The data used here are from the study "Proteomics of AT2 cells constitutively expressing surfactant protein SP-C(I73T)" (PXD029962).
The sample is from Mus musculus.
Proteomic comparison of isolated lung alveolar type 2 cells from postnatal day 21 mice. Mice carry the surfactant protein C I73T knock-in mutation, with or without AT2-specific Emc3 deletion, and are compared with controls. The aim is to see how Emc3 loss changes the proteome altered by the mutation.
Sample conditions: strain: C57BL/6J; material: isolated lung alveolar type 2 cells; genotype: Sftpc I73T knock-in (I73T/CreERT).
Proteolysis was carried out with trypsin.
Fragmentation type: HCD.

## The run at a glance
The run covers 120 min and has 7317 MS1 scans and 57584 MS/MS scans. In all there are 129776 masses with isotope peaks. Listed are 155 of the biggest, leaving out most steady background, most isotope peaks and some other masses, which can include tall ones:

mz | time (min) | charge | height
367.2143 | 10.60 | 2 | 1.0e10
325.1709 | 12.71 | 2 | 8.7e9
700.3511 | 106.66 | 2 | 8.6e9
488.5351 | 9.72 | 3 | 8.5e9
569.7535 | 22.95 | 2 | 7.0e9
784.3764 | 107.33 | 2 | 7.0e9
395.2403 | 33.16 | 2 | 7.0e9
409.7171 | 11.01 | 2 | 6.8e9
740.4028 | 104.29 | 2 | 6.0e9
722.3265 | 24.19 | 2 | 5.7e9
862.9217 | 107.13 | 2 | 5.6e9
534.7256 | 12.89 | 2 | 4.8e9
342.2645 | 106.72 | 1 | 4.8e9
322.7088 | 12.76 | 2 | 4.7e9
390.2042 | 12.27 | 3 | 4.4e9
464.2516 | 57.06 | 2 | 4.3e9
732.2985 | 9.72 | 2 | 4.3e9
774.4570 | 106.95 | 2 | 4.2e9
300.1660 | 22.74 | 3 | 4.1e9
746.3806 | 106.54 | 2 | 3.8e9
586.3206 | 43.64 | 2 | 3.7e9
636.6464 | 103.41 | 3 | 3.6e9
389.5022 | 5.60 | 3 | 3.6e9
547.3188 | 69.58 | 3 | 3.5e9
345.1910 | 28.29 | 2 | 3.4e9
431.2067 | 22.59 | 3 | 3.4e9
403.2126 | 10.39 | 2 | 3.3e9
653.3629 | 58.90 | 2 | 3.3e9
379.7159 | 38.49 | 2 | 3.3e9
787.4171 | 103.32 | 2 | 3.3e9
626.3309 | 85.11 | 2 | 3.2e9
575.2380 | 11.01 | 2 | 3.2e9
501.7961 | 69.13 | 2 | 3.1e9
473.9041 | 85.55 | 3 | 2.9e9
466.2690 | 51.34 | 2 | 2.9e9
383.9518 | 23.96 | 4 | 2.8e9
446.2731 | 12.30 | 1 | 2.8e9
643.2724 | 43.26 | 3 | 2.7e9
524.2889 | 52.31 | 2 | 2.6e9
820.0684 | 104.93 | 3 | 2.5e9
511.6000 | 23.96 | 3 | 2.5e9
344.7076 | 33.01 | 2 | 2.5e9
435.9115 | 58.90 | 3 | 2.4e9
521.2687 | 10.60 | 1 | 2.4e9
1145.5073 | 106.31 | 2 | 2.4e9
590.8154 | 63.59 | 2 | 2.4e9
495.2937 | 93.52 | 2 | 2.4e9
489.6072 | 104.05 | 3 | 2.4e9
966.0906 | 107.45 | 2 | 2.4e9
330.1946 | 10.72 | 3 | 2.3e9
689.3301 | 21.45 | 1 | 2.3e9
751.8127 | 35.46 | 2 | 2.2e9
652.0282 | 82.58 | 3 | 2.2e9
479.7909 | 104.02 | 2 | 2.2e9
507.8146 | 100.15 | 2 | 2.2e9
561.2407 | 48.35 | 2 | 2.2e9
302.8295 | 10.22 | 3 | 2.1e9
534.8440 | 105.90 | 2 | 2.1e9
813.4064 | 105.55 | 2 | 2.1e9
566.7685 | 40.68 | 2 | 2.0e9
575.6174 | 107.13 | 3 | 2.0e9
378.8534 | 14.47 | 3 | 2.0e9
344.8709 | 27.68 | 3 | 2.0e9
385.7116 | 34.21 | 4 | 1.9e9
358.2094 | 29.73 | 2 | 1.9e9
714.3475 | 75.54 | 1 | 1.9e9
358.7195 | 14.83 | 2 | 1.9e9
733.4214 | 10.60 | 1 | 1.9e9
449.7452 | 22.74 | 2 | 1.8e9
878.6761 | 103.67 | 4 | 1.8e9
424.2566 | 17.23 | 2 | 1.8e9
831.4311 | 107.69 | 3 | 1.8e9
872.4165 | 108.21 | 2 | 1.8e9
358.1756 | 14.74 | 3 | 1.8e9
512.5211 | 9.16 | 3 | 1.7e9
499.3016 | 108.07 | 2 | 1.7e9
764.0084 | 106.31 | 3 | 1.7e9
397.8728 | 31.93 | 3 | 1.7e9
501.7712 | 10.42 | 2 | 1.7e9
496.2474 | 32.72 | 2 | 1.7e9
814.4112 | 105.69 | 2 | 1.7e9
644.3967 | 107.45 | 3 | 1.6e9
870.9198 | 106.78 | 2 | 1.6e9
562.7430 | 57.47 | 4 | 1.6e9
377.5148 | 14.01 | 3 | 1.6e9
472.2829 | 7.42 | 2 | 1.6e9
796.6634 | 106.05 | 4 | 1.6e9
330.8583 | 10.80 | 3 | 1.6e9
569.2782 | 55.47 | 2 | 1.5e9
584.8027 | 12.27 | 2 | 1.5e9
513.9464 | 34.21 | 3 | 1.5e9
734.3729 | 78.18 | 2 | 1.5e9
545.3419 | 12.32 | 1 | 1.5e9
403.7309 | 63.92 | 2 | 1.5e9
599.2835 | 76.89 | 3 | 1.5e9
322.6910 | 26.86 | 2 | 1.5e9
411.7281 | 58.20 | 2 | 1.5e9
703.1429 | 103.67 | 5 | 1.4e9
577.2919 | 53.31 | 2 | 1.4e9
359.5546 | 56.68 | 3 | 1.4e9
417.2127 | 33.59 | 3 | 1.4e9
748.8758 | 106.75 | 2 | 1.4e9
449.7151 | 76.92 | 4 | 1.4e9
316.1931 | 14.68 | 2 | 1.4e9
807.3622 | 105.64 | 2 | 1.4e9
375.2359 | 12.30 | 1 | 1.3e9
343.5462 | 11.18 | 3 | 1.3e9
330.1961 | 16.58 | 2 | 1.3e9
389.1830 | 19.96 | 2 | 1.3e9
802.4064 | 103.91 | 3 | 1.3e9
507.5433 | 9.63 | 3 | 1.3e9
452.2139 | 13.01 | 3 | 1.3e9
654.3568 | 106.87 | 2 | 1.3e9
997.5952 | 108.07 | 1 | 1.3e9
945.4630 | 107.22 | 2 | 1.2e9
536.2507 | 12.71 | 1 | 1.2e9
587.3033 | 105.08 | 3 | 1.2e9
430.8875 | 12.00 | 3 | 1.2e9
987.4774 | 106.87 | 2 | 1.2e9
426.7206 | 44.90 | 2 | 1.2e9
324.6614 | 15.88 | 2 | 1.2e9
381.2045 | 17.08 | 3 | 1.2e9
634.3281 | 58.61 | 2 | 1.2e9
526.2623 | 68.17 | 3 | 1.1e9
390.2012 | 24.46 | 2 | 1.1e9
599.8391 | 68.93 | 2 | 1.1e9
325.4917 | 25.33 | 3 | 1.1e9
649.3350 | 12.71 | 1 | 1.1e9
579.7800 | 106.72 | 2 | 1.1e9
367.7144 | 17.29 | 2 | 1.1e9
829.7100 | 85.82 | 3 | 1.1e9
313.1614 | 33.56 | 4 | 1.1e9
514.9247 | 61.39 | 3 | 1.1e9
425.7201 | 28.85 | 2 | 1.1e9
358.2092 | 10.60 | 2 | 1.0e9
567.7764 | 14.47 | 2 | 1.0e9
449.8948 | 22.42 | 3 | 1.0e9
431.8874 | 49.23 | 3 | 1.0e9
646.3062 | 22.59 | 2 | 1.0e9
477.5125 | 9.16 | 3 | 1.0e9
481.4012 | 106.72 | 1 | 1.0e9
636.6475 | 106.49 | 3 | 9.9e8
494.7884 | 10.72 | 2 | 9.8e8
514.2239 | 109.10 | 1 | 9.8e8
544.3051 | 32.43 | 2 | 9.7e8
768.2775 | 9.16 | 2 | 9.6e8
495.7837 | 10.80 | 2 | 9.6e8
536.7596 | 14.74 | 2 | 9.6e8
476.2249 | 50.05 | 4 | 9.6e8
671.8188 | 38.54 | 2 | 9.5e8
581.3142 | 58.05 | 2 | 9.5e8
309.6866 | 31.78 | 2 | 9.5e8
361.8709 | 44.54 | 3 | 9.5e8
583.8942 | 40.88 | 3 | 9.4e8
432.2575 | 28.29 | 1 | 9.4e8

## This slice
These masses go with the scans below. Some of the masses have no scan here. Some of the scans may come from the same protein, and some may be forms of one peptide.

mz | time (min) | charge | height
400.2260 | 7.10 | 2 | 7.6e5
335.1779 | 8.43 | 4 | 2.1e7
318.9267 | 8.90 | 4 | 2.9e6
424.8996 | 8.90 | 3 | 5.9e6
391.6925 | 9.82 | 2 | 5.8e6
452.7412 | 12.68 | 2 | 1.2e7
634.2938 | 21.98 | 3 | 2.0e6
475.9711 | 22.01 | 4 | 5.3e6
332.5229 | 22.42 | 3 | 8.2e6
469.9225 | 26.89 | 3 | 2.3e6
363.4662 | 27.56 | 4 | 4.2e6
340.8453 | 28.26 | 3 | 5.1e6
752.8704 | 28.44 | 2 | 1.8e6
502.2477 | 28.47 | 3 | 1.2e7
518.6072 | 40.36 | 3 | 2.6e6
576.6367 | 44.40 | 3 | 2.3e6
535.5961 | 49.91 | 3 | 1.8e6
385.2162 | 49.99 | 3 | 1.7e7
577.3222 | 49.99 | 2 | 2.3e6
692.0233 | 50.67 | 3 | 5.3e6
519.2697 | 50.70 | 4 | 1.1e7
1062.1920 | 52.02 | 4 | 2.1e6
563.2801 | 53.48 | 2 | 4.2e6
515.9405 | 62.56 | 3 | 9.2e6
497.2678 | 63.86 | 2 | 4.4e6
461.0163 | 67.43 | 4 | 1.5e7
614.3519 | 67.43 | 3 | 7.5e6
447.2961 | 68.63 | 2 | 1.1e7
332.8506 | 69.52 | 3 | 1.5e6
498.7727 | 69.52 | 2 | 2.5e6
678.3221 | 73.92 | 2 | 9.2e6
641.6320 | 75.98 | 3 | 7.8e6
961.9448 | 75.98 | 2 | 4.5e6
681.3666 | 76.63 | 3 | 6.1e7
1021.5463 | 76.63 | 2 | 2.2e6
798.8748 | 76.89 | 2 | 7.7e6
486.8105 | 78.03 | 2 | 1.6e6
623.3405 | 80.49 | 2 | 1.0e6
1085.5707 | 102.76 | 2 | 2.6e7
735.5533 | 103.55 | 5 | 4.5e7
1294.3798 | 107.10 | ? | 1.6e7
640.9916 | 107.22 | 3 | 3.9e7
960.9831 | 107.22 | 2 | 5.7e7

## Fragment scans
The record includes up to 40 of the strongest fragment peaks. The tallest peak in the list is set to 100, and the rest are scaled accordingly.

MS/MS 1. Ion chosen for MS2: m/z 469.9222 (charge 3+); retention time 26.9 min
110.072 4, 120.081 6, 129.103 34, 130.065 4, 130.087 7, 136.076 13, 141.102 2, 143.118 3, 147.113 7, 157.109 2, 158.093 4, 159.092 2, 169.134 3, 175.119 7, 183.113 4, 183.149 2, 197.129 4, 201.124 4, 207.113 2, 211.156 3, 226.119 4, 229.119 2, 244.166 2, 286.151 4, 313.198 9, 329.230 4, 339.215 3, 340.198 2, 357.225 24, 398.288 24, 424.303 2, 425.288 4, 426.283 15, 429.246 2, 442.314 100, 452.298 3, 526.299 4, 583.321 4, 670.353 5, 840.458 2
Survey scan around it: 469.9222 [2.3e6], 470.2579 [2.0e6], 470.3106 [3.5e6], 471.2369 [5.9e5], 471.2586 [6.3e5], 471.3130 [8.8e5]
Fragment matches: {"147.113": "y1 +K", "129.103": "y1-H2O", "130.087": "y1-NH3", "120.081": "imm. F"}
Sequences that fit:
* VKVSFDKDVNEK (confidence 0.60)
* IDQC(+57.02)RTIFLNK (confidence 0.10)
The evidence is split between these peptides.
Protein: Signal transducer and activator of transcription (Stat1, A0A087WSP5), if the peptide is right
Probable co-eluting peptide: VGLSGPPGAGK (2+, m/z 470.27): y5 429.246, y6 526.299, y7 583.321, y8 670.353, y10 840.458

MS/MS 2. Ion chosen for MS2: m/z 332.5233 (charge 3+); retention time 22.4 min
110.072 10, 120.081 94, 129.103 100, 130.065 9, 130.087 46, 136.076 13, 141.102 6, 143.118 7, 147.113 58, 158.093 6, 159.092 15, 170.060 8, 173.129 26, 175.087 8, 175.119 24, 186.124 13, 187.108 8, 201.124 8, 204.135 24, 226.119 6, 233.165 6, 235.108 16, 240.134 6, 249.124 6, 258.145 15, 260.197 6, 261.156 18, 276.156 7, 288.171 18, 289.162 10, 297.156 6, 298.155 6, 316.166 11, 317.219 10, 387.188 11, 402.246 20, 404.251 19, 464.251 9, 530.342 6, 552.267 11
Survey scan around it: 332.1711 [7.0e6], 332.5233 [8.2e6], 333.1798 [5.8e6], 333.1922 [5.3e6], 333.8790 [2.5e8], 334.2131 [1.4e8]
Fragment matches: {"147.113": "y1 +K", "260.197": "y2 +L", "317.219": "y3 +G", "404.251": "y4 +S", "186.124": "b2 +GK", "129.103": "y1-H2O", "130.087": "y1-NH3", "226.119": "b3-NH3", "240.134": "internal SGL-H2O", "258.145": "internal SGL", "120.081": "imm. F"}
Sequences that fit:
* GKGTFTSGLK (confidence 0.99)
Protein: Succinate--CoA ligase [ADP-forming] subunit beta, mitochondrial (Sucla2, Q9Z2I9)

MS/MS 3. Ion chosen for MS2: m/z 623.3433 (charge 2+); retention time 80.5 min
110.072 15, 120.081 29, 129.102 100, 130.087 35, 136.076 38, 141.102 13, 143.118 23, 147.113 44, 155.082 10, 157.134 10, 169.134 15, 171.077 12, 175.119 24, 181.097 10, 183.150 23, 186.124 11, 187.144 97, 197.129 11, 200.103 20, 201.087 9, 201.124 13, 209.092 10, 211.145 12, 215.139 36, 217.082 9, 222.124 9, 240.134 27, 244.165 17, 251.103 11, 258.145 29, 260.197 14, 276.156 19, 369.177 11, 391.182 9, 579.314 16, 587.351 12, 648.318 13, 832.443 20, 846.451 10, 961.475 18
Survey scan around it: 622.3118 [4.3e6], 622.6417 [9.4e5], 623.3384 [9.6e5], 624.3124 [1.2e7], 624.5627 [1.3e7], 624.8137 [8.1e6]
Fragment matches: {"147.113": "y1 +K", "276.156": "y2 +E", "391.182": "y3 +D", "648.318": "y6 +SAV", "832.443": "y8 +AL", "215.139": "b2 +TL", "129.102": "y1-H2O", "130.087": "y1-NH3", "258.145": "y2-H2O", "197.129": "b2-H2O", "187.144": "a2"}
Sequences that fit:
* TLAQALSAVDEK (confidence 0.99)
Protein: Coiled-coil domain-containing protein 171 (Ccdc171, E9Q1U1)

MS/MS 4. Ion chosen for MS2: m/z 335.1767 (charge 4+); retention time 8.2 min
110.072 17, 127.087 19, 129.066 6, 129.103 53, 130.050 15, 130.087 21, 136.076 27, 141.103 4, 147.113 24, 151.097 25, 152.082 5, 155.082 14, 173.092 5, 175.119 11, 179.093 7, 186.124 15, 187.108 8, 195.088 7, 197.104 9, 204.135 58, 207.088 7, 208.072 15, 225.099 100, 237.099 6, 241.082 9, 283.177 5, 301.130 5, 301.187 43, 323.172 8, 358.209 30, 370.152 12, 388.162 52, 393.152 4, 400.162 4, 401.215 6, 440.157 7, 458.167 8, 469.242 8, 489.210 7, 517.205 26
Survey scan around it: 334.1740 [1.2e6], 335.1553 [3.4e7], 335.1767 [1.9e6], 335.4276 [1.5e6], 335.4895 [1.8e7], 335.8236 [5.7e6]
Fragment matches: {"175.119": "y1 +R", "401.215": "y3 +PE", "469.242": "b9²⁺", "110.072": "imm. H"}
Sequences that fit:
* TGTPVSHKEPER (confidence 0.60)
Protein: Uncharacterized protein C7orf57 homolog (Gm11992, Q5SS90), if the peptide is right

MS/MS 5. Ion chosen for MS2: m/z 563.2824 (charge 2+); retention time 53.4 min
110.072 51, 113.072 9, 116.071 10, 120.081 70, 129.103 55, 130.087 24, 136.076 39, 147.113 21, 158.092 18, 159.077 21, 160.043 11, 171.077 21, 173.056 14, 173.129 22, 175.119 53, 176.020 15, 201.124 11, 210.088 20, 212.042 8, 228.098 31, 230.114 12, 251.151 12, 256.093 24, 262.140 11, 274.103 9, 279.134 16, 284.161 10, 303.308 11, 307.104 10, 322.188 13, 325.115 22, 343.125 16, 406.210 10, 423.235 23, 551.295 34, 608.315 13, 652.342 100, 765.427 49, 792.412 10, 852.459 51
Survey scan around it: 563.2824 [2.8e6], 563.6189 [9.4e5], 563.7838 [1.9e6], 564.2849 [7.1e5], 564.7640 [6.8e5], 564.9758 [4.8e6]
Fragment matches: {"175.119": "y1 +R", "322.188": "y2 +F", "423.235": "y3 +T", "551.295": "y4 +Q", "652.342": "y5 +T", "765.427": "y6 +L", "852.459": "y7 +S", "173.056": "b2 +DG", "274.103": "b3 +T", "158.092": "y1-NH3", "406.210": "y3-NH3", "256.093": "b3-H2O", "343.125": "b4-H2O", "159.077": "internal GT", "173.129": "internal SL-CO", "201.124": "internal SL", "230.114": "internal TQ", "120.081": "imm. F"}
Sequences that fit:
* DGTSLTQTFR (confidence 0.99)
Protein: UBX domain-containing protein 1 (Ubxn1, Q922Y1)

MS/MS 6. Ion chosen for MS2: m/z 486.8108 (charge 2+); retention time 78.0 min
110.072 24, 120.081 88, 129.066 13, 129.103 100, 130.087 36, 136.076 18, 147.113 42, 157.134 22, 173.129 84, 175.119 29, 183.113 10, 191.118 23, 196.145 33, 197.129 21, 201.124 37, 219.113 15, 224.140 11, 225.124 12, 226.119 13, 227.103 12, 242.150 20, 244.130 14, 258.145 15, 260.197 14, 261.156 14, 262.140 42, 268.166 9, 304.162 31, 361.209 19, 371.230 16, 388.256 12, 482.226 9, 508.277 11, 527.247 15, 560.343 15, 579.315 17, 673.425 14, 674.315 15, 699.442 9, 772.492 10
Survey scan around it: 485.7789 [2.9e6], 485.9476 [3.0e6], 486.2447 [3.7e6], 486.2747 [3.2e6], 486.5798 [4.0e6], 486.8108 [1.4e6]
Fragment matches: {"147.113": "y1 +K", "388.256": "y3 +LQ", "560.343": "y5 +TA", "673.425": "y6 +L", "772.492": "y7 +V", "201.124": "b2 +SL", "129.103": "y1-H2O", "130.087": "y1-NH3", "258.145": "y2-NH3", "371.230": "y3-NH3", "183.113": "b2-H2O", "173.129": "a2"}
Sequences that fit:
* SLVLTALQK (confidence 0.99)
Protein: Importin-4 (Ipo4, Q8VI75)

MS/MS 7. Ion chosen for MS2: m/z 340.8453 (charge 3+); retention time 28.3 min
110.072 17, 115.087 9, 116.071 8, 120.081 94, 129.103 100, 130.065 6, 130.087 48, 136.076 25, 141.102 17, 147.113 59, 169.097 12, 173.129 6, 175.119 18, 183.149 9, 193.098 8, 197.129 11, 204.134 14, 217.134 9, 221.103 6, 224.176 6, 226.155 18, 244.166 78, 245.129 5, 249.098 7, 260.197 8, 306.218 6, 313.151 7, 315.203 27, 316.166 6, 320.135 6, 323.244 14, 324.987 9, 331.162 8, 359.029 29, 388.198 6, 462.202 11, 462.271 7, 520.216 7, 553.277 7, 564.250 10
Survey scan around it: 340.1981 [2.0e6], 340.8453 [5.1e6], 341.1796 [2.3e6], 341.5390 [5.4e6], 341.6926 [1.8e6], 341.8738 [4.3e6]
Fragment matches: {"147.113": "y1 +K", "244.166": "y2 +P", "315.203": "y3 +A", "462.271": "y4 +F", "462.202": "b4", "129.103": "y1-H2O", "130.087": "y1-NH3", "226.155": "y2-H2O", "141.102": "internal AP-CO", "169.097": "internal AP", "217.134": "internal PF-CO", "245.129": "internal PF", "313.151": "internal KSD-H2O", "316.166": "internal PFA", "331.162": "internal KSD", "120.081": "imm. F"}
Sequences that fit:
* MKSDPFAPK (confidence 0.99)
Protein: Thyroid hormone receptor-associated protein 3 (Thrap3, Q569Z6)

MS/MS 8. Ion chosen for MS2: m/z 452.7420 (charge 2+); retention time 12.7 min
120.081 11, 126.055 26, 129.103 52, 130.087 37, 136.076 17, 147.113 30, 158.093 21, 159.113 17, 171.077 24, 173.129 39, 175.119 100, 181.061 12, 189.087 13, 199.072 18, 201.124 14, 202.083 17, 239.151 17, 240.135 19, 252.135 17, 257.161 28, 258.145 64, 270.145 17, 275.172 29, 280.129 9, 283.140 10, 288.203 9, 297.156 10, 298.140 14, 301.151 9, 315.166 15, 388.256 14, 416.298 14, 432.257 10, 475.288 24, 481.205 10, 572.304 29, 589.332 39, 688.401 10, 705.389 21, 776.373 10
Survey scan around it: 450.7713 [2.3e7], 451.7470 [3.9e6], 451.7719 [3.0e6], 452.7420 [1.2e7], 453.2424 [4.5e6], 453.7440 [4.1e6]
Fragment matches: {"147.113": "y1 +K", "275.172": "y2 +Q", "388.256": "y3 +I", "475.288": "y4 +S", "589.332": "y5 +N", "688.401": "y6 +V", "129.103": "y1-H2O", "130.087": "y1-NH3", "257.161": "y2-H2O", "258.145": "y2-NH3", "572.304": "y5-NH3", "199.072": "b2-H2O", "298.140": "b3-H2O", "189.087": "a2", "283.140": "internal SVN-H2O", "297.156": "internal NSI-H2O", "301.151": "internal SVN", "315.166": "internal NSI"}
Sequences that fit:
* ESVNSIQK (confidence 0.99)
Protein: Carnitine O-acetyltransferase (Crat, P47934)

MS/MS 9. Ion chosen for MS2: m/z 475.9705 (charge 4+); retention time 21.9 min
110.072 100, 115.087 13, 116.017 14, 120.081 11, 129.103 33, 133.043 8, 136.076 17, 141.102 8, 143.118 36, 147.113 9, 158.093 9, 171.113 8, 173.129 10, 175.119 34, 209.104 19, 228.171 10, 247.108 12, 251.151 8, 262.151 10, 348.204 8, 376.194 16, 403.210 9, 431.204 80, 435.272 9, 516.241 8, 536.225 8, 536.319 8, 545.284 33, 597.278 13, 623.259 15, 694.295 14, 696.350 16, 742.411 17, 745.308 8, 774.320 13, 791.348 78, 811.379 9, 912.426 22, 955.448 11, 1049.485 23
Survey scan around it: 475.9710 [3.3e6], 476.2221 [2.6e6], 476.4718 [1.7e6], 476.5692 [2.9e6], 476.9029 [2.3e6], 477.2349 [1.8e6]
Fragment matches: {"175.119": "y1 +R", "262.151": "y2 +S", "376.194": "y3 +N", "536.225": "y4 +C(+57.02)", "623.259": "y5 +S", "694.295": "y6 +A", "791.348": "y7 +P", "158.093": "y1-NH3", "774.320": "y7-NH3", "431.204": "b3-H2O", "745.308": "b6-H2O", "955.448": "b8-H2O", "251.151": "internal LH", "348.204": "internal PLH", "110.072": "imm. H", "133.043": "imm. C(cam)", "136.076": "imm. Y"}
Sequences that fit:
* EYRPC(+57.02)GPLHPASC(+57.02)NSR (confidence 0.90)
Protein: Mucin-2 (Muc5b, E9Q5I3)
Probable co-eluting peptide: AVAHHTDC(+57.02)TFIR (3+, m/z 476.57): b2 171.113, y3 435.272, y4 536.319, y5 696.350, y6 811.379, y7 912.426, y8 1049.485

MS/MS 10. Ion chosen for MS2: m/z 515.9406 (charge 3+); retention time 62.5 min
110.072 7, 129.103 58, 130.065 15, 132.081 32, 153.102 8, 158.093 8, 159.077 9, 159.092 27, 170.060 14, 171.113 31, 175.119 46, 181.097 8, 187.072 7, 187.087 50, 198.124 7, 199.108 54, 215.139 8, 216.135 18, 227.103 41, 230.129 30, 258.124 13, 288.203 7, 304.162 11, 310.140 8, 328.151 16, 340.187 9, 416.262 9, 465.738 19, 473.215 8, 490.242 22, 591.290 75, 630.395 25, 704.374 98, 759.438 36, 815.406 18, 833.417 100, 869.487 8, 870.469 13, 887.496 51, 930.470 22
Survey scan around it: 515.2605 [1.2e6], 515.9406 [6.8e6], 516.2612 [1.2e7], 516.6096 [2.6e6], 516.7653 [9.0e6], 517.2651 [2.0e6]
Fragment matches: {"175.119": "y1 +R", "288.203": "y2 +L", "416.262": "y3 +Q", "630.395": "y5 +LT", "759.438": "y6 +E", "887.496": "y7 +Q", "258.124": "b2 +AW", "158.093": "y1-NH3", "869.487": "y7-H2O", "870.469": "y7-NH3", "230.129": "a2", "159.092": "imm. W"}
Sequences that fit:
* AWDASKQELTQLR (confidence 0.99)
Protein: Coiled-coil domain containing 170 (Ccdc170, D3YXL0)
Probable co-eluting peptide: TPELTWER (2+, m/z 516.26): b2 199.108, y2 304.162, b3 328.151, y3 490.242, y4 591.290, y5 704.374, y6 833.417, y7 930.470

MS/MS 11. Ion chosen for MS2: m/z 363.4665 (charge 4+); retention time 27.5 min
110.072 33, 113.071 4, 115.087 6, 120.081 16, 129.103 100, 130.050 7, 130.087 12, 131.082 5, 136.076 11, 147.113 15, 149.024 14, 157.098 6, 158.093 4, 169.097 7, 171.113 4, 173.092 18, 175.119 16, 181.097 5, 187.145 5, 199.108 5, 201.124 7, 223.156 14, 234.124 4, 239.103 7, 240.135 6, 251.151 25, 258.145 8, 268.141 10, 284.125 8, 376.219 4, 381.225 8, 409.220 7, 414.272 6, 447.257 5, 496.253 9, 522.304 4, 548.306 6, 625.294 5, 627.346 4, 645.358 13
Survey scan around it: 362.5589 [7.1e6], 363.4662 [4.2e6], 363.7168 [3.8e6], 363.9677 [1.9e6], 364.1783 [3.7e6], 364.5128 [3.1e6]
Fragment matches: {"147.113": "y1 +K", "376.219": "y3 +TQ", "447.257": "y4 +A", "548.306": "y5 +T", "645.358": "y6 +P", "157.098": "b2 +GV", "130.087": "y1-NH3", "258.145": "y2-NH3", "627.346": "y6-H2O", "129.103": "a2", "171.113": "internal PT-CO", "173.092": "internal TA", "181.097": "internal PT-H2O", "199.108": "internal PT", "223.156": "internal LH-CO", "251.151": "internal LH", "409.220": "internal GTLH", "110.072": "imm. H"}
Sequences that fit:
* GVGTLHLKPTATQK (confidence 0.90)
Protein: Nuclear pore complex protein Nup50 (Nup50, Q9JIH2)

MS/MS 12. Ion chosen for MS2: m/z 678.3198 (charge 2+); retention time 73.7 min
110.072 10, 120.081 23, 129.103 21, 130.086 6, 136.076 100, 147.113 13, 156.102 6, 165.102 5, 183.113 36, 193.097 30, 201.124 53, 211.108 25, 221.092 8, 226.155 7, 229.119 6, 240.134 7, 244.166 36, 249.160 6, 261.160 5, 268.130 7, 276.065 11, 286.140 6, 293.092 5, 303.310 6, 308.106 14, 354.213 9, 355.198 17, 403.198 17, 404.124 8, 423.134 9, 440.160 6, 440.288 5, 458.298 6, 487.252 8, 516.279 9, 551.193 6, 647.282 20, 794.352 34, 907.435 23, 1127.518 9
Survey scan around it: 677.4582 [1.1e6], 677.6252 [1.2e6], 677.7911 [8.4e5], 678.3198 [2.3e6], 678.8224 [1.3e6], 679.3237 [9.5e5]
Fragment matches: {"147.113": "y1 +K", "244.166": "y2 +P", "487.252": "y4 +DQ", "647.282": "y5 +C(+57.02)", "794.352": "y6 +F", "907.435": "y7 +I", "1127.518": "y9 +GY", "229.119": "b2 +EV", "286.140": "b3 +G", "129.103": "y1-H2O", "130.086": "y1-NH3", "226.155": "y2-H2O", "354.213": "y3-H2O", "355.198": "y3-NH3", "211.108": "b2-H2O", "268.130": "b3-H2O", "201.124": "a2", "193.097": "internal GY-CO", "221.092": "internal GY", "261.160": "internal IF", "276.065": "internal C(+57.02)D", "308.106": "internal FC(+57.02)", "404.124": "internal C(+57.02)DQ", "423.134": "internal FC(+57.02)D", "551.193": "internal FC(+57.02)DQ", "120.081": "imm. F", "136.076": "imm. Y"}
Sequences that fit:
* EVGYIFC(+57.02)DQPK (confidence 0.99)
Protein: Mucin-2 (Muc5b, E9Q5I3)

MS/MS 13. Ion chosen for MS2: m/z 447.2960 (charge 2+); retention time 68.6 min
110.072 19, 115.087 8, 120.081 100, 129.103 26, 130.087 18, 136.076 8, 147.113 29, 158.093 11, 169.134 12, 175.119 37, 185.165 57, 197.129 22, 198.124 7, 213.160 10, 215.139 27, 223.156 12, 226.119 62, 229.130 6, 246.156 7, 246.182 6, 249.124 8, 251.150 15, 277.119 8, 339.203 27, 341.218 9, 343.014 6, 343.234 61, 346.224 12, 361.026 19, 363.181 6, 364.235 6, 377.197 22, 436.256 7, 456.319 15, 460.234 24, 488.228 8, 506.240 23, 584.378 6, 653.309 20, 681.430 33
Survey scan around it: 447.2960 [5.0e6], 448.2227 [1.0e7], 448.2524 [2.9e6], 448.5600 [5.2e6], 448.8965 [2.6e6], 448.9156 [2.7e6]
Fragment matches: {"147.113": "y1 +K", "246.182": "y2 +V", "343.234": "y3 +P", "456.319": "y4 +I", "584.378": "y5 +Q", "681.430": "y6 +P", "341.218": "y6²⁺", "213.160": "b2 +VL", "129.103": "y1-H2O", "130.087": "y1-NH3", "185.165": "a2", "339.203": "internal LPQ", "436.256": "internal PQIP"}
Sequences that fit:
* VLPQIPVK (confidence 0.95)
Protein: N-acetylglucosamine-6-phosphate deacetylase (Amdhd2, Q8JZV7)

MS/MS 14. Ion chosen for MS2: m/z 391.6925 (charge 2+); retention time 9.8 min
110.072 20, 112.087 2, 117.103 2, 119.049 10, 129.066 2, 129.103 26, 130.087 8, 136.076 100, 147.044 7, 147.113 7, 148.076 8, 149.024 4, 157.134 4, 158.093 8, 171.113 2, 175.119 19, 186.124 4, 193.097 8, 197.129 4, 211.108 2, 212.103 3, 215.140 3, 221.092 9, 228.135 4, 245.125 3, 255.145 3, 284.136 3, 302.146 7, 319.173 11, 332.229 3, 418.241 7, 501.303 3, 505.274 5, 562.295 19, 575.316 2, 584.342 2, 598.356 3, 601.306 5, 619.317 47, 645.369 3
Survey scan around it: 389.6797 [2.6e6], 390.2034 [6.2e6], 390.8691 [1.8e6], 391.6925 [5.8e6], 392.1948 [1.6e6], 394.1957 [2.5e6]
Fragment matches: {"175.119": "y1 +R", "319.173": "y3 +GS", "418.241": "y4 +V", "505.274": "y5 +S", "562.295": "y6 +G", "619.317": "y7 +G", "221.092": "b2 +YG", "158.093": "y1-NH3", "245.125": "y2-NH3", "302.146": "y3-NH3", "601.306": "y7-H2O", "193.097": "a2", "112.087": "imm. R-NH3", "136.076": "imm. Y"}
Sequences that fit:
* YGGSVGSR (confidence 0.90)
Protein: UBX domain-containing protein 1 (Ubxn1, Q922Y1)

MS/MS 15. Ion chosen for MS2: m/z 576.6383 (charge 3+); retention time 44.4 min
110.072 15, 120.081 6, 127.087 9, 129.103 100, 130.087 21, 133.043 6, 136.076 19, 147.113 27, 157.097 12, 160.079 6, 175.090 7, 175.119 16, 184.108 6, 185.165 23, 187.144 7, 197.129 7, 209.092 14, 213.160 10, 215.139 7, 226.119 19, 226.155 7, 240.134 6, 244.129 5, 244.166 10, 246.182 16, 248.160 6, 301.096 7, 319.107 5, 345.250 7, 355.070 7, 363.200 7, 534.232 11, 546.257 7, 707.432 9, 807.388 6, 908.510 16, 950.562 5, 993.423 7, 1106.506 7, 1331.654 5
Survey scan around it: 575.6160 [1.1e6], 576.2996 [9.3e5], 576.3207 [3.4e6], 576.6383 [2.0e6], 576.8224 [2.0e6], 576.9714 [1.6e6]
Fragment matches: {"175.119": "y1 +R", "363.200": "y3 +TS", "993.423": "y9", "1106.506": "y10 +L", "1331.654": "y12 +PK", "213.160": "b2 +VL", "185.165": "a2"}
Sequences that fit:
* VLSPPKLNEANSDTSR (confidence 0.90)
Protein: Ran-binding protein 3 (Ranbp3, Q9CT10)

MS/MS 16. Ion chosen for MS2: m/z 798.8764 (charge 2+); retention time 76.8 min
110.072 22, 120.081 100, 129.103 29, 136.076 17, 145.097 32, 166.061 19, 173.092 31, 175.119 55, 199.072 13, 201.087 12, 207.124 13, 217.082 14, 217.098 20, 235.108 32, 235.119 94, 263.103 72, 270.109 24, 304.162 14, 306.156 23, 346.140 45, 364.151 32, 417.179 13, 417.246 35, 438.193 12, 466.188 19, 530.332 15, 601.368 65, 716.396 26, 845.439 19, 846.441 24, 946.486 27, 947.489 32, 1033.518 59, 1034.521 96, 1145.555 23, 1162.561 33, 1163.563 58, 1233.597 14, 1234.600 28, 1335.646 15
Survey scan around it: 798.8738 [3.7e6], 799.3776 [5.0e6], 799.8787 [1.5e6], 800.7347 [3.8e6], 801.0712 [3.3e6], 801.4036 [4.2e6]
Fragment matches: {"175.119": "y1 +R", "304.162": "y2 +E", "417.246": "y3 +L", "530.332": "y4 +I", "601.368": "y5 +A", "716.396": "y6 +D", "845.439": "y7 +E", "946.486": "y8 +T", "1033.518": "y9 +S", "1162.561": "y10 +E", "1233.597": "y11 +A", "263.103": "b2 +FD", "364.151": "b3 +T", "346.140": "b3-H2O", "417.179": "b4-H2O", "235.108": "a2", "145.097": "internal TA-CO", "173.092": "internal TA", "199.072": "internal DT-H2O", "201.087": "internal AE", "217.082": "internal DT", "120.081": "imm. F", "947.489": "y8 iso1"}
Sequences that fit:
* FDTAESTEDAILER (confidence 0.99)
Protein: Coiled-coil domain containing 170 (Ccdc170, D3YXL0)

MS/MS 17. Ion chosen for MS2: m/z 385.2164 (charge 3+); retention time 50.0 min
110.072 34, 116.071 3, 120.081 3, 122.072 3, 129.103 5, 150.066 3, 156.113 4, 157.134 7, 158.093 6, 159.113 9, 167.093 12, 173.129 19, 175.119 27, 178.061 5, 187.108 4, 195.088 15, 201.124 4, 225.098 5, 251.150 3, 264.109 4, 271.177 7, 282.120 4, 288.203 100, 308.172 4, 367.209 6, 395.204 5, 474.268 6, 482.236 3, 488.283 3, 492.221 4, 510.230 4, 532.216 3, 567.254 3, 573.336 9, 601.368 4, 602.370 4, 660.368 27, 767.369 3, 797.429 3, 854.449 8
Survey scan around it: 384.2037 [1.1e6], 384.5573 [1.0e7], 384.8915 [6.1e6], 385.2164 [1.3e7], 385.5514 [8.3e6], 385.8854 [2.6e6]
Fragment matches: {"175.119": "y1 +R", "288.203": "y2 +L", "474.268": "y4 +AD", "573.336": "y5 +V", "660.368": "y6 +S", "797.429": "y7 +H", "854.449": "y8 +G", "187.108": "b2 +VS", "158.093": "y1-NH3", "271.177": "y2-NH3", "159.113": "a2", "167.093": "internal GH-CO", "173.129": "internal SL-CO", "195.088": "internal GH", "201.124": "internal SL", "225.098": "internal HS", "264.109": "internal GHS-H2O", "282.120": "internal GHS", "308.172": "internal LGH", "395.204": "internal SLGH", "110.072": "imm. H"}
Sequences that fit:
* VSLGHSVADLR (confidence 0.99)
Protein: N-acetylglucosamine-6-phosphate deacetylase (Amdhd2, Q8JZV7)

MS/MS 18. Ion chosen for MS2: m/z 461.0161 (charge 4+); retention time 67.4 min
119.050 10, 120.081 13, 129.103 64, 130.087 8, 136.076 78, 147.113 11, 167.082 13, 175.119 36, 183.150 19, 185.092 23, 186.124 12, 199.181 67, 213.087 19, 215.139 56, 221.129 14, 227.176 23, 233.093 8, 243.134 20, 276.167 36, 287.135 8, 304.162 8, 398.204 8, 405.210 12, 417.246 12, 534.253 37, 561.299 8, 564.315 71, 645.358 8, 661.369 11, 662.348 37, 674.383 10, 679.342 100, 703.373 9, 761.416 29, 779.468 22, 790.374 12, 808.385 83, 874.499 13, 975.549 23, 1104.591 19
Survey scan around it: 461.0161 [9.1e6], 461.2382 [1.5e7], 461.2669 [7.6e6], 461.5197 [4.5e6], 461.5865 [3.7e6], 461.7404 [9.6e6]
Fragment matches: {"175.119": "y1 +R", "276.167": "y2 +T", "405.210": "y3 +E", "534.253": "y4 +E", "662.348": "y5 +K", "761.416": "y6 +V", "874.499": "y7 +L", "975.549": "y8 +T", "1104.591": "y9 +E", "645.358": "y11²⁺ +GK", "227.176": "b2 +LL", "199.181": "a2", "398.204": "internal PDGK"}
Sequences that fit:
* LLIPDGKETLVKEETR (confidence 0.99)
Protein: Advanced glycosylation end product-specific receptor (Ager, Q62151)
Probable co-eluting peptide: IEDFLER (2+, m/z 461.24): b2 243.134, y2 304.162, y3 417.246, y4 564.315, y5 679.342, y6 808.385

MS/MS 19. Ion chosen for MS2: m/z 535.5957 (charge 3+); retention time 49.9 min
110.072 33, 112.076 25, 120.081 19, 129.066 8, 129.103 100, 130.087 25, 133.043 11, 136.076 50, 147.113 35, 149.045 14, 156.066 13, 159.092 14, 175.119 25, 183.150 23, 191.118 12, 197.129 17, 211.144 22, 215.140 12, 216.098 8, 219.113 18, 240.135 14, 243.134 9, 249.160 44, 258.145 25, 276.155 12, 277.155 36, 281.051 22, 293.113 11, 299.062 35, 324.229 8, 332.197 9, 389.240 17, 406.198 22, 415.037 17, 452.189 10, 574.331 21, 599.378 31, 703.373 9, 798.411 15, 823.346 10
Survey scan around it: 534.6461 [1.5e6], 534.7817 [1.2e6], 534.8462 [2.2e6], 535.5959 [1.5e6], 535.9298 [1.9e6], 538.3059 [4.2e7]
Fragment matches: {"175.119": "y1 +R", "574.331": "y5", "703.373": "y6 +E", "452.189": "b4", "110.072": "imm. H", "136.076": "imm. Y"}
Sequences that fit:
* HNAELSSYESQIAR (confidence 0.85)
* SGLIPDGNAM(+15.99)ENLEK selected as M+1 (confidence 0.05)
The evidence is split between these peptides.
Protein: Coiled-coil domain-containing protein 171 (Ccdc171, E9Q1U1)

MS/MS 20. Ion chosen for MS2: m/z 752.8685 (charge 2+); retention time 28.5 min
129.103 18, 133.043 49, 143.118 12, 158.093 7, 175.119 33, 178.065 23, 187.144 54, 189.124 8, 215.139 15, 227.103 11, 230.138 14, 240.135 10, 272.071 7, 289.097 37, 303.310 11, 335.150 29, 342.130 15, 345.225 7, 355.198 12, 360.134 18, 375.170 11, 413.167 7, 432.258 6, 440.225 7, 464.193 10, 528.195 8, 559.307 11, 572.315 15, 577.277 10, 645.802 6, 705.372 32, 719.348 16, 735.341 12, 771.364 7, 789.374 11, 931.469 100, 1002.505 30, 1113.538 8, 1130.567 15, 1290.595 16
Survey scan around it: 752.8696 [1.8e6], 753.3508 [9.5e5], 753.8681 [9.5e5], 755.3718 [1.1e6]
Fragment matches: {"175.119": "y1 +R", "335.150": "y2 +C(+57.02)", "464.193": "y3 +E", "577.277": "y4 +I", "705.372": "y5 +K", "931.469": "y7 +PE", "1002.505": "y8 +A", "1130.567": "y9 +Q", "1290.595": "y10 +C(+57.02)", "645.802": "y10²⁺", "215.139": "b2 +TL", "375.170": "b3 +C(+57.02)", "158.093": "y1-NH3", "1113.538": "y9-NH3", "187.144": "a2", "227.103": "internal PE", "289.097": "internal C(+57.02)Q", "355.198": "internal PEK", "360.134": "internal C(+57.02)QA", "133.043": "imm. C(cam)"}
Sequences that fit:
* TLC(+57.02)QAPEKIEC(+57.02)R (confidence 0.99)
Protein: Mucin-2 (Muc5b, E9Q5I3)

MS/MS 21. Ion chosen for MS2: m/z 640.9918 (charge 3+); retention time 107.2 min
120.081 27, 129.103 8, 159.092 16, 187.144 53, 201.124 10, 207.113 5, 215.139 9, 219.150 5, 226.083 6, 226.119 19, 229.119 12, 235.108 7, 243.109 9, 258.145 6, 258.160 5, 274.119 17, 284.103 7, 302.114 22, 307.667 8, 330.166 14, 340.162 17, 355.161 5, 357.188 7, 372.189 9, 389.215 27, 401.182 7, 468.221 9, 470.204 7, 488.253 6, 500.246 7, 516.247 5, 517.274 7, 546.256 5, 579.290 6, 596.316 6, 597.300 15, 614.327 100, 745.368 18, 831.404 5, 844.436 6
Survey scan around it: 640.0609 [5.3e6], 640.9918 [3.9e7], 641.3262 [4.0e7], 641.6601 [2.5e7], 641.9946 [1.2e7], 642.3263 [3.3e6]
Fragment matches: {"389.215": "y3 +NQK", "517.274": "y4 +Q", "614.327": "y5 +P", "307.667": "y5²⁺", "745.368": "y6 +M", "844.436": "y7 +V", "215.139": "b2 +TI", "330.166": "b3 +D", "516.247": "b4 +W", "129.103": "y1-H2O", "258.145": "y2-NH3", "372.189": "y3-NH3", "500.246": "y4-NH3", "597.300": "b5-H2O", "831.404": "b7-H2O", "187.144": "a2", "488.253": "a4", "201.124": "internal ID-CO", "207.113": "internal SF-CO", "226.119": "internal PQ", "229.119": "internal ID", "235.108": "internal SF", "243.109": "internal QN", "274.119": "internal DW-CO", "302.114": "internal DW", "340.162": "internal PQN", "401.182": "internal DWV", "468.221": "internal PQNQ", "120.081": "imm. F", "159.092": "imm. W"}
Sequences that fit:
* TIDWVSFVEVMPQNQK (confidence 0.99)
Protein: ATP synthase peripheral stalk subunit d, mitochondrial (Atp5pd, Q9DCX2)

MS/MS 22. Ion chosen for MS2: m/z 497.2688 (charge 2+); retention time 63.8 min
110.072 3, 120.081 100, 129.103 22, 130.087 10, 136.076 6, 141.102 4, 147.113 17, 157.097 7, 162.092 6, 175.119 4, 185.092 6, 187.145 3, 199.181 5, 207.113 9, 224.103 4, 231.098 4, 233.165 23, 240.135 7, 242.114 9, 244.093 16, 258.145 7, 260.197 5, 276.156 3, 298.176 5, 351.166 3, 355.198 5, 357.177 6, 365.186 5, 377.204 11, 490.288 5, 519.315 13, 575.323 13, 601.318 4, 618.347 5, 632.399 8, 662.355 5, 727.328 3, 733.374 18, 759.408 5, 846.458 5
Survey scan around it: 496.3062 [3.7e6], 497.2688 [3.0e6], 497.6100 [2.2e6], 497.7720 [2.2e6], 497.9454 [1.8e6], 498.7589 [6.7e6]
Fragment matches: {"147.113": "y1 +K", "276.156": "y2 +E", "377.204": "y3 +T", "490.288": "y4 +L", "618.347": "y5 +Q", "733.374": "y6 +D", "846.458": "y7 +L", "129.103": "y1-H2O", "130.087": "y1-NH3", "258.145": "y2-H2O", "601.318": "y5-NH3", "233.165": "a2", "231.098": "internal TE", "244.093": "internal DQ", "357.177": "internal LDQ", "120.081": "imm. F"}
Sequences that fit:
* FLDQLTEK (confidence 0.99)
Protein: Coiled-coil domain containing 170 (Ccdc170, D3YXL0)

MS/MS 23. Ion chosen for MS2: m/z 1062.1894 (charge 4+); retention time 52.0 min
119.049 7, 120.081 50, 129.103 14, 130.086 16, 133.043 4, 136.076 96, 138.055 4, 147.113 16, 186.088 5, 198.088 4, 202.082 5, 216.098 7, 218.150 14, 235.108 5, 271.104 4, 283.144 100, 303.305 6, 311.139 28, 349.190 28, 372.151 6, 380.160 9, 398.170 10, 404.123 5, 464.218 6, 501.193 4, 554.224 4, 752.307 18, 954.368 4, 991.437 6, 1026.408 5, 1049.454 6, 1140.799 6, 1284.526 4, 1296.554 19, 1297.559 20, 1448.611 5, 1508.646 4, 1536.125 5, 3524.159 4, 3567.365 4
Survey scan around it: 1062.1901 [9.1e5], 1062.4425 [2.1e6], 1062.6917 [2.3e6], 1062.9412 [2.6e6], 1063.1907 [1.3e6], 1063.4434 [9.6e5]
Fragment matches: {"147.113": "y1 +K", "218.150": "y2 +A", "349.190": "y3 +M", "464.218": "y4 +D", "752.307": "y6 +C(+57.02)Q", "954.368": "y8 +SD", "1296.554": "y12", "1508.646": "y14 +PD", "311.139": "b2 +YF", "398.170": "b3 +S", "129.103": "y1-H2O", "130.086": "y1-NH3", "1448.611": "y25-H2O²⁺", "380.160": "b3-H2O", "283.144": "a2", "186.088": "internal GQ", "198.088": "internal NT-H2O", "202.082": "internal SN", "216.098": "internal NT", "235.108": "internal FS", "404.123": "internal DC(+57.02)Q", "120.081": "imm. F", "133.043": "imm. C(cam)", "136.076": "imm. Y", "1297.559": "y12 iso1"}
Sequences that fit:
* YFSSNTEGQC(+57.02)GTC(+57.02)TNSQIDDC(+57.02)RRPDGTIASDC(+57.02)QDMAK (confidence 0.90)
Protein: Mucin-2 (Muc5b, E9Q5I3)

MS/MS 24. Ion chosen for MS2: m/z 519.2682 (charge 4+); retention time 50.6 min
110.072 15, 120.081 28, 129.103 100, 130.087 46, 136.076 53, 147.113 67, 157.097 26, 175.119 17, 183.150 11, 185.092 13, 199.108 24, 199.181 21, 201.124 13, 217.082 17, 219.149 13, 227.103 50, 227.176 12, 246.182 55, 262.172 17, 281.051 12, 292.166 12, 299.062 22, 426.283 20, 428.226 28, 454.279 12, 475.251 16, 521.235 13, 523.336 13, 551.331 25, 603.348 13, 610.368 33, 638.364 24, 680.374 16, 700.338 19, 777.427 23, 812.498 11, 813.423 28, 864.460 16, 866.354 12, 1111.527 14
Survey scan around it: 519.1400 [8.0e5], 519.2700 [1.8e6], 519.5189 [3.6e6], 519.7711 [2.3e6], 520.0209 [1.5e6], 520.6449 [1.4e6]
Fragment matches: {"147.113": "y1 +K", "246.182": "y2 +V", "475.251": "y4 +ND", "603.348": "y5 +K", "1111.527": "y9", "185.092": "b2 +SP", "428.226": "b4 +SR", "638.364": "b6 +PL", "864.460": "b8 +PE", "129.103": "y1-H2O", "130.087": "y1-NH3", "157.097": "a2", "610.368": "a6", "454.279": "internal SRPL", "521.235": "internal YKND", "551.331": "internal PSRPL", "136.076": "imm. Y"}
Sequences that fit:
* SPSRPLPEVTDEYKNDVK (confidence 0.99)
Protein: Lupus La protein homolog (Ssb, P32067)

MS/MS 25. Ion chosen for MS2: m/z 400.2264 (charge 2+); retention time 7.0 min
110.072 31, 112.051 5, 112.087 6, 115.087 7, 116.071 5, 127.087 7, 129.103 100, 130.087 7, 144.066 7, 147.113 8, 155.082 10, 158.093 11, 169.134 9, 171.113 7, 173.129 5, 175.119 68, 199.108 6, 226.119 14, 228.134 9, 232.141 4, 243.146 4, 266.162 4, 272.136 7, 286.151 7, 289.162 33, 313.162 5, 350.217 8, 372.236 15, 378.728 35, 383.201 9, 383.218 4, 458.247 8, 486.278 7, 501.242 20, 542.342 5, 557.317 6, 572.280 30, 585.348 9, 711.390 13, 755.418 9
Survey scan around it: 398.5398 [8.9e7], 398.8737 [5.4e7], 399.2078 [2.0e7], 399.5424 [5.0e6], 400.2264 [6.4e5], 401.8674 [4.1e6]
Fragment matches: {"175.119": "y1 +R", "289.162": "y2 +N", "501.242": "y4 +PD", "572.280": "y5 +A", "158.093": "y1-NH3", "272.136": "y2-NH3", "112.087": "imm. R-NH3"}
Sequences that fit:
* VKAPDNR (confidence 0.95)
Protein: Dolichyl-diphosphooligosaccharide--protein glycosyltransferase subunit STT3B (Stt3b, Q3TDQ1)

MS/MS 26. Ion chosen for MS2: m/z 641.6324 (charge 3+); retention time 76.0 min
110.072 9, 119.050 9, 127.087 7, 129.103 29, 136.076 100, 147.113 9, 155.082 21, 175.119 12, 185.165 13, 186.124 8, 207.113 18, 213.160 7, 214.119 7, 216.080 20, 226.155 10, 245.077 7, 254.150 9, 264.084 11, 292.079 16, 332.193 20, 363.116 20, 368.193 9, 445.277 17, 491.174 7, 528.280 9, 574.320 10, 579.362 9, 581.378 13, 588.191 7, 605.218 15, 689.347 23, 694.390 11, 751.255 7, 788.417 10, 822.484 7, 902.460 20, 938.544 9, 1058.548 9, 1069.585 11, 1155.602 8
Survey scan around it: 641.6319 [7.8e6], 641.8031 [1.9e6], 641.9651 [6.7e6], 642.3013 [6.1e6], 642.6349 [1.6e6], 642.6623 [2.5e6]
Fragment matches: {"147.113": "y1 +K", "332.193": "y3 +GQ", "445.277": "y4 +L", "574.320": "y5 +E", "689.347": "y6 +D", "788.417": "y7 +V", "902.460": "y8 +N", "1058.548": "y10 +GV", "1155.602": "y11 +P", "292.079": "b2 +C(+57.02)M", "363.116": "b3 +A", "491.174": "b4 +Q", "605.218": "b5 +N", "129.103": "y1-H2O", "588.191": "b5-NH3", "751.255": "b6-NH3", "264.084": "a2", "127.087": "internal PG-CO", "155.082": "internal PG", "186.124": "internal VN-CO", "214.119": "internal VN", "245.077": "internal DE", "254.150": "internal PGV", "368.193": "internal PGVN", "136.076": "imm. Y"}
Sequences that fit:
* C(+57.02)MAQNYPGVNVDELGQK (confidence 0.99)
Protein: Mucin-2 (Muc5b, E9Q5I3)

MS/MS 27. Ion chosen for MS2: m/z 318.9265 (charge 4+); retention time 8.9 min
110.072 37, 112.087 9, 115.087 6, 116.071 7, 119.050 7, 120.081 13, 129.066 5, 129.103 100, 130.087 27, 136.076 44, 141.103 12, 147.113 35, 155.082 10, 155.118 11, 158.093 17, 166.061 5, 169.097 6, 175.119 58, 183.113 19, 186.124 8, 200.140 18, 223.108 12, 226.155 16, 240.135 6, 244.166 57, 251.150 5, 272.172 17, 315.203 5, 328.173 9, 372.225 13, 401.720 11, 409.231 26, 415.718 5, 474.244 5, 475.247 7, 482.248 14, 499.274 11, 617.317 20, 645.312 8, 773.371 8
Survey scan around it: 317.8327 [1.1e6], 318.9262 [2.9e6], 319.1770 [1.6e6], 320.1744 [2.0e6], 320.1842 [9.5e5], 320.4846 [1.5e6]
Fragment matches: {"147.113": "y1 +K", "244.166": "y2 +P", "315.203": "y3 +A", "372.225": "y4 +G", "186.124": "b2 +GK", "415.718": "b8²⁺", "129.103": "y1-H2O", "130.087": "y1-NH3", "226.155": "y2-H2O", "169.097": "b2-NH3", "328.173": "internal GNR", "474.244": "internal RPGY", "112.087": "imm. R-NH3", "136.076": "imm. Y"}
Sequences that fit:
* GKGNRPGYAGAPK (confidence 0.99)
Protein: Lupus La protein homolog (Ssb, P32067)

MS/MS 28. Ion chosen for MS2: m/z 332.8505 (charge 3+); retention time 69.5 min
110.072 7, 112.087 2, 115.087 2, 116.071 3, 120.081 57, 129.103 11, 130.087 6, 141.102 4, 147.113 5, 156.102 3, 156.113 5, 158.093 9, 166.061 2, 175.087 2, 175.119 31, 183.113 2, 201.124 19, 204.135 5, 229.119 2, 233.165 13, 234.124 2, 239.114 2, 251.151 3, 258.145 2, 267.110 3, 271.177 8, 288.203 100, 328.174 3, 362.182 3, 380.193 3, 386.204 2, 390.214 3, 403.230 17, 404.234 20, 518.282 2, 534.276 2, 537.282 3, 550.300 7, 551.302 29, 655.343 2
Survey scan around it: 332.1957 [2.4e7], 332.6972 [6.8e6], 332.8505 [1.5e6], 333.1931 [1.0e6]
Fragment matches: {"147.113": "y1 +K", "518.282": "y4 +ELE", "655.343": "y5 +H", "328.174": "y5²⁺", "229.119": "b2 +DI", "129.103": "y1-H2O", "130.087": "y1-NH3", "258.145": "y2-H2O", "201.124": "a2", "110.072": "imm. H"}
Sequences that fit:
* DIIHELEK (confidence 0.90)
Protein: BAR/IMD domain-containing adapter protein 2-like 1 (Baiap2l1, Q9DBJ3)

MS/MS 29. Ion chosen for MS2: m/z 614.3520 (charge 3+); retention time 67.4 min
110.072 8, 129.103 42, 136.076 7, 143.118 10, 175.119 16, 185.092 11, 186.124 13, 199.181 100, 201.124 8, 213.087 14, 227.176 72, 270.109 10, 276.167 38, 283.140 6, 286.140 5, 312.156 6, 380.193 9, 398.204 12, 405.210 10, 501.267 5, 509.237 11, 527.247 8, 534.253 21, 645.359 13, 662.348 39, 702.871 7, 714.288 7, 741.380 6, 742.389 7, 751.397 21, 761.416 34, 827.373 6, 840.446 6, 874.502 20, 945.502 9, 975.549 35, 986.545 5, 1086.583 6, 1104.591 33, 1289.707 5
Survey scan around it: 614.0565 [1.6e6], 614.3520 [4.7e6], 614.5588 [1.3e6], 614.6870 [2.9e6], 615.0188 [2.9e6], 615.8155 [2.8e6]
Same neutral mass as scan 18, at another charge and at about the same time. The peaks in common include scan 18's y3, y4, y5, y6, y7, y8, y9 and y11²⁺.
Fragment matches: {"175.119": "y1 +R", "276.167": "y2 +T", "405.210": "y3 +E", "534.253": "y4 +E", "662.348": "y5 +K", "761.416": "y6 +V", "874.502": "y7 +L", "975.549": "y8 +T", "1104.591": "y9 +E", "1289.707": "y11 +GK", "645.359": "y11²⁺", "702.871": "y12²⁺ +D", "751.397": "y13²⁺ +P", "501.267": "y13³⁺", "227.176": "b2 +LL", "1086.583": "y9-H2O", "742.389": "y13-H2O²⁺", "199.181": "a2", "185.092": "internal PD-CO", "186.124": "internal GK", "213.087": "internal PD", "270.109": "internal PDG", "398.204": "internal PDGK", "527.247": "internal PDGKE"}
Sequences that fit:
* LLIPDGKETLVKEETR (confidence 0.99)
Protein: Advanced glycosylation end product-specific receptor (Ager, Q62151)

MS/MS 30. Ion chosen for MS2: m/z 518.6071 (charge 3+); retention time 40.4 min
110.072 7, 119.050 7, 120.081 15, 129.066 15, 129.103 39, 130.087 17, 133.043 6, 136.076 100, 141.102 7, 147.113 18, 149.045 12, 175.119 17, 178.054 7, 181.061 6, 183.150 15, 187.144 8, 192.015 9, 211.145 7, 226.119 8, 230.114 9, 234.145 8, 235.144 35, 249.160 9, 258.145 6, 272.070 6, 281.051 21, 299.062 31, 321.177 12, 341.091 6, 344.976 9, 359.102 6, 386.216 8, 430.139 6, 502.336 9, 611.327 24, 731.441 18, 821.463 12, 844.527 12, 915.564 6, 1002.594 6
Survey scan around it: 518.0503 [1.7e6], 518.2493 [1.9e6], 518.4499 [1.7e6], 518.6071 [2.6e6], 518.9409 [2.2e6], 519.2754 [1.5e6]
Fragment matches: {"147.113": "y1 +K", "502.336": "y4 +K(+57.02)GL", "731.441": "y6 +TQ", "844.527": "y7 +L", "915.564": "y8 +A", "1002.594": "y9 +S", "129.103": "y1-H2O", "130.087": "y1-NH3", "235.144": "a2", "133.043": "imm. C(cam)", "136.076": "imm. Y"}
Sequences that fit:
* YVEC(+57.02)SALTQK(+57.02)GLK (confidence 0.70)
Protein: Cell division control protein 42 homolog (Cdc42, P60766) (or a close relative), if the peptide is right

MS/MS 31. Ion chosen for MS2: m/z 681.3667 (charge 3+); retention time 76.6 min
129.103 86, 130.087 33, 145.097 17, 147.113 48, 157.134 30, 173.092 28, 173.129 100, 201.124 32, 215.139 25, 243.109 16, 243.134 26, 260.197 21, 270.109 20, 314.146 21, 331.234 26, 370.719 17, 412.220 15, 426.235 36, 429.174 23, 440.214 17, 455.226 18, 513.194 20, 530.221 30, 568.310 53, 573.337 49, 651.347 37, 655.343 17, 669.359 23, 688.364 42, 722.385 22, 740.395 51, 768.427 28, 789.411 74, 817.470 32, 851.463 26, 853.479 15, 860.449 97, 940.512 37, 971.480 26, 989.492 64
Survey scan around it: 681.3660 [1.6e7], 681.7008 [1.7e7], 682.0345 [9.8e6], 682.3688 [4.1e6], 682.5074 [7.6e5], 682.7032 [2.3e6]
Fragment matches: {"147.113": "y1 +K", "260.197": "y2 +I", "331.234": "y3 +A", "573.337": "y5 +NQ", "688.364": "y6 +D", "789.411": "y7 +T", "860.449": "y8 +A", "989.492": "y9 +E", "201.124": "b2 +TV", "655.343": "b7", "768.427": "b8 +L", "940.512": "b10 +TA", "129.103": "y1-H2O", "130.087": "y1-NH3", "971.480": "y9-H2O", "851.463": "b9-H2O", "426.235": "b9-H2O²⁺", "669.359": "b14-NH3²⁺", "173.129": "a2", "145.097": "internal TA-CO", "173.092": "internal TA", "215.139": "internal LT", "243.109": "internal NQ", "243.134": "internal LE", "270.109": "internal GPD", "314.146": "internal NQA", "429.174": "internal DNQA"}
Sequences that fit:
* TVKGPDGLTALEATDNQAIK (confidence 0.99)
Protein: Myotrophin (Mtpn, P62774)

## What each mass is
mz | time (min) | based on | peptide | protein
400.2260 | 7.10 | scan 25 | VKAPDNR | Stt3b
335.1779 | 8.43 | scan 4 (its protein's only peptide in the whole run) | TGTPVSHKEPER (uncertain) | Gm11992, if the peptide is right (rests on one peptide)
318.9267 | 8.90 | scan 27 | GKGNRPGYAGAPK | Ssb
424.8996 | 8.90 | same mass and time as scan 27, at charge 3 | GKGNRPGYAGAPK | Ssb
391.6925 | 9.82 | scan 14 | YGGSVGSR | Ubxn1
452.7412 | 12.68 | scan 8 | ESVNSIQK | Crat
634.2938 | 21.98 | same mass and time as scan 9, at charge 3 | EYRPC(+57.02)GPLHPASC(+57.02)NSR | Muc5b
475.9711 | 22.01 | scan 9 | EYRPC(+57.02)GPLHPASC(+57.02)NSR | Muc5b
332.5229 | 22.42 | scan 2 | GKGTFTSGLK | Sucla2
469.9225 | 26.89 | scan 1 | VKVSFDKDVNEK (uncertain) | Stat1, if the peptide is right
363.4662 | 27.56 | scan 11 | GVGTLHLKPTATQK | Nup50
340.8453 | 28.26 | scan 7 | MKSDPFAPK | Thrap3
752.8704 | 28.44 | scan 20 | TLC(+57.02)QAPEKIEC(+57.02)R | Muc5b
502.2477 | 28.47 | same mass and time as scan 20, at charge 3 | TLC(+57.02)QAPEKIEC(+57.02)R | Muc5b
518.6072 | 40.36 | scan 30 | YVEC(+57.02)SALTQK(+57.02)GLK (uncertain) | Cdc42 (or a close relative), if the peptide is right
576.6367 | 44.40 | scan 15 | VLSPPKLNEANSDTSR | Ranbp3
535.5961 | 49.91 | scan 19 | HNAELSSYESQIAR | Ccdc171
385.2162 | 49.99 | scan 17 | VSLGHSVADLR | Amdhd2
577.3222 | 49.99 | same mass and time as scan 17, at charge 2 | VSLGHSVADLR | Amdhd2
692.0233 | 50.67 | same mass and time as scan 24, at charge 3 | SPSRPLPEVTDEYKNDVK | Ssb
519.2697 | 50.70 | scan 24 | SPSRPLPEVTDEYKNDVK | Ssb
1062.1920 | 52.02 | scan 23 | YFSSNTEGQC(+57.02)GTC(+57.02)TNSQIDDC(+57.02)RRPDGTIASDC(+57.02)QDMAK | Muc5b
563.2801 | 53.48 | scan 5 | DGTSLTQTFR | Ubxn1
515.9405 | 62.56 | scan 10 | AWDASKQELTQLR | Ccdc170
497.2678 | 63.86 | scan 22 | FLDQLTEK | Ccdc170
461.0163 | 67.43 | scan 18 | LLIPDGKETLVKEETR | Ager
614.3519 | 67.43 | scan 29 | LLIPDGKETLVKEETR | Ager
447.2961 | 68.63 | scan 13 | VLPQIPVK | Amdhd2
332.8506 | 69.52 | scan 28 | DIIHELEK | Baiap2l1
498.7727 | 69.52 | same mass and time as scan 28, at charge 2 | DIIHELEK | Baiap2l1
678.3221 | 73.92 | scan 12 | EVGYIFC(+57.02)DQPK | Muc5b
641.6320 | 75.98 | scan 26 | C(+57.02)MAQNYPGVNVDELGQK | Muc5b
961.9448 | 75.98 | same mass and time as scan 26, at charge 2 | C(+57.02)MAQNYPGVNVDELGQK | Muc5b
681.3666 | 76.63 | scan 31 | TVKGPDGLTALEATDNQAIK | Mtpn
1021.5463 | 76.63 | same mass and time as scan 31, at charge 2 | TVKGPDGLTALEATDNQAIK | Mtpn
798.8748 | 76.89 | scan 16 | FDTAESTEDAILER | Ccdc170
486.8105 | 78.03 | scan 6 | SLVLTALQK | Ipo4
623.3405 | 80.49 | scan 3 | TLAQALSAVDEK | Ccdc171
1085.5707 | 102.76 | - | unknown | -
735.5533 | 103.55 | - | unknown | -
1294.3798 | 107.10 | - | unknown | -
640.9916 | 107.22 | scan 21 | TIDWVSFVEVMPQNQK | Atp5pd
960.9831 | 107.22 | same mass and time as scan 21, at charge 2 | TIDWVSFVEVMPQNQK | Atp5pd

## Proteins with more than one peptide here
- Scans 3 and 19: 2 peptides of Coiled-coil domain-containing protein 171 (Ccdc171, E9Q1U1). These scans cover residues 58-71 and 773-784 of its 1324 residues.
- Scans 5 and 14: 2 peptides of UBX domain-containing protein 1 (Ubxn1, Q922Y1). These scans cover residues 179-186 and 222-231 of its 297 residues.
- Scans 9, 12, 20, 23 and 26: 5 peptides of Mucin-2 (Muc5b, E9Q5I3). These scans cover residues 3107-3123, 3655-3666, 3805-3815, 4258-4294 and 4411-4426 of its 4800 residues.
- Scans 10, 16 and 22: 3 peptides of Coiled-coil domain containing 170 (Ccdc170, D3YXL0). These scans cover residues 290-302, 341-354 and 438-445 of its 722 residues.
- Scans 13 and 17: 2 peptides of N-acetylglucosamine-6-phosphate deacetylase (Amdhd2, Q8JZV7). These scans cover residues 121-128 and 207-217 of its 409 residues.
- Scans 24 and 27: 2 peptides of Lupus La protein homolog (Ssb, P32067). These scans cover residues 92-109 and 355-367 of its 415 residues.